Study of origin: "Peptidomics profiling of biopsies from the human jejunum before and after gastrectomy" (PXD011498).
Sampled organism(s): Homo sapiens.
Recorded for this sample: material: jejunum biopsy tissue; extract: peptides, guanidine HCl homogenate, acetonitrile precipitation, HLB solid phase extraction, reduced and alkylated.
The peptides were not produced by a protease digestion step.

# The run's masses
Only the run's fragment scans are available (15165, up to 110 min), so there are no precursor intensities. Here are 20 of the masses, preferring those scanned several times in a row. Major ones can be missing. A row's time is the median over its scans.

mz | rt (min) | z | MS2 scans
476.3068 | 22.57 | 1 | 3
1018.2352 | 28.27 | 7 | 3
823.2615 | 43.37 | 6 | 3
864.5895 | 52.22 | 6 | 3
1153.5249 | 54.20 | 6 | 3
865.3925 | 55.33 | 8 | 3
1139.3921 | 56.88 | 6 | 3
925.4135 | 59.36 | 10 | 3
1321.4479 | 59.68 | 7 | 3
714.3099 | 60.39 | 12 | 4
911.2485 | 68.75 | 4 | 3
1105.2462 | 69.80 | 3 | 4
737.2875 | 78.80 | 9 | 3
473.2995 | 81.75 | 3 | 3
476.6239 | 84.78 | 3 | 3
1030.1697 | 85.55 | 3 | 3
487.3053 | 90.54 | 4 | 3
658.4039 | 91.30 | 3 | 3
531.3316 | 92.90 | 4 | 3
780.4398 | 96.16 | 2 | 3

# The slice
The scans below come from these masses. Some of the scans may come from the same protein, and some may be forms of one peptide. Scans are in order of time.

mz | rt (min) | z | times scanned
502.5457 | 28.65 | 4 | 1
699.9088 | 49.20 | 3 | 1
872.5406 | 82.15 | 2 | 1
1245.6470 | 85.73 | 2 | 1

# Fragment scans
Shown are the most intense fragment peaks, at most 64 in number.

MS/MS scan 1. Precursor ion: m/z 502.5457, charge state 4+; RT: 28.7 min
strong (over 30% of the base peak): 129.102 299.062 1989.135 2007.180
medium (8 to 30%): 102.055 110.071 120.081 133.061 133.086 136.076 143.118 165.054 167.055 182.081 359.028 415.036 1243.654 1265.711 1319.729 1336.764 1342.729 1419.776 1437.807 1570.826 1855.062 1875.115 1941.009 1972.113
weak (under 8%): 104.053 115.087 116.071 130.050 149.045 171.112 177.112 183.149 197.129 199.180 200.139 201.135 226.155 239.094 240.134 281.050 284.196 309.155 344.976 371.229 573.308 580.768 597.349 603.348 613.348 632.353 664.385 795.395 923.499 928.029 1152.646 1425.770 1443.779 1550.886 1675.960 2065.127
Best candidate: AKEKLTALTKKYRITEN
Assignment confidence: almost certain, 98%
Fragment annotation: 136.076 imm. Y, 1875.115 b_16, 102.055 imm. E, 133.061 y_1, 1437.807 y_12, 1336.764 y_11, 1265.711 y_10, 1319.729 y_11-NH3, 1419.776 y_12-H2O, 1550.886 y_13, 200.139 b_2, 603.348 y_15^3+, 795.395 y_6, 1152.646 y_9, 923.499 y_7

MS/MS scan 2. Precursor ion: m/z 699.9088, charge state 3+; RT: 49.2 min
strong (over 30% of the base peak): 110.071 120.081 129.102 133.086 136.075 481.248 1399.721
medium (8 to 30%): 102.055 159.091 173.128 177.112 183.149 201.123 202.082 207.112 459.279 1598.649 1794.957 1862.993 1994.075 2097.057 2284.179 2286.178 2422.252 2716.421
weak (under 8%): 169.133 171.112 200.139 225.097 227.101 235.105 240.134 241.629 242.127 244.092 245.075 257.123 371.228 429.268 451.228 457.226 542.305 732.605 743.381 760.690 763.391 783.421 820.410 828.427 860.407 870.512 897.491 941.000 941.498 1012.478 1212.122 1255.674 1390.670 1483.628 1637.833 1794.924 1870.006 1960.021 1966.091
Best candidate: none found

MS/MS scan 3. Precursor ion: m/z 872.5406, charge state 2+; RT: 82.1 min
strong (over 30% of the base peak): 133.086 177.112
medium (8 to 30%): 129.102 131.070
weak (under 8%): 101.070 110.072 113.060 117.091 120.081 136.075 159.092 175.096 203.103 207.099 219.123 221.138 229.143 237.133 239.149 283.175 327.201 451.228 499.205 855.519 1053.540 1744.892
Best candidate: not identified

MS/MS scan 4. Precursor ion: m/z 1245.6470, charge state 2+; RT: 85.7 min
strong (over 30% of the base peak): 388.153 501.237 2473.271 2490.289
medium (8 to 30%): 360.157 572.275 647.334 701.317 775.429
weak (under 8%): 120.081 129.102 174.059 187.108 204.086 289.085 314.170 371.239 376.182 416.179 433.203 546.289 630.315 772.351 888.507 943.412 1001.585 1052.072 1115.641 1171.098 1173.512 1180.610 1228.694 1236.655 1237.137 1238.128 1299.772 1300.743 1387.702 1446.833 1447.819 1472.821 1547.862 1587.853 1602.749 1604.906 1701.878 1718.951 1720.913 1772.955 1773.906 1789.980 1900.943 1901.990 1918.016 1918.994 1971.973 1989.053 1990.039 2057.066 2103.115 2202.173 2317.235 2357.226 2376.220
Best candidate: [+42.0106]-MDVLAEANGTFALNLLKTLGKDN
Assignment confidence: almost certain, 99%
Fragment annotation: 2490.289 precursor, 388.153 b_3, 501.237 b_4, 572.275 b_5, 360.157 a_3, 701.317 b_6, 775.429 y_7, 647.334 y_6, 433.203 y_4, 1789.980 y_17, 1990.039 y_19, 289.085 b_2, 1604.906 y_15, 1918.994 y_18, 772.351 b_7, 1718.951 y_16, 1236.655 precursor-H2O^2+, 1115.641 y_10, 888.507 y_8, 546.289 y_5, 943.412 b_9, 2103.115 y_20, 1446.833 y_13, 1173.512 b_11-H2O, 376.182 y_3, 1772.955 y_17-NH3, 1547.862 y_14, 1299.772 y_12, 2317.235 y_22, 1587.853 y_15-NH3, 1001.585 y_9, 174.059 b_1, 120.081 imm. F, 416.179 y_4-NH3, 314.170 int(LAE), 1052.072 y_20^2+, 1237.137 precursor-NH3^2+, 1171.098 b_22-NH3^2+, 630.315 y_6-NH3, 1901.990 y_18-NH3

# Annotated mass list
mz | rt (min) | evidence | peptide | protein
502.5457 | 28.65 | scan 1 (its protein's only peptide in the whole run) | AKEKLTALTKKYRITEN | APOB (rests on one peptide)
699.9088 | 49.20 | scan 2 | unassigned | -
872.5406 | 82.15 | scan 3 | unassigned | -
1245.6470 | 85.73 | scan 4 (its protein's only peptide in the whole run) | [+42.0106]-MDVLAEANGTFALNLLKTLGKDN | SERPINB6 (rests on one peptide)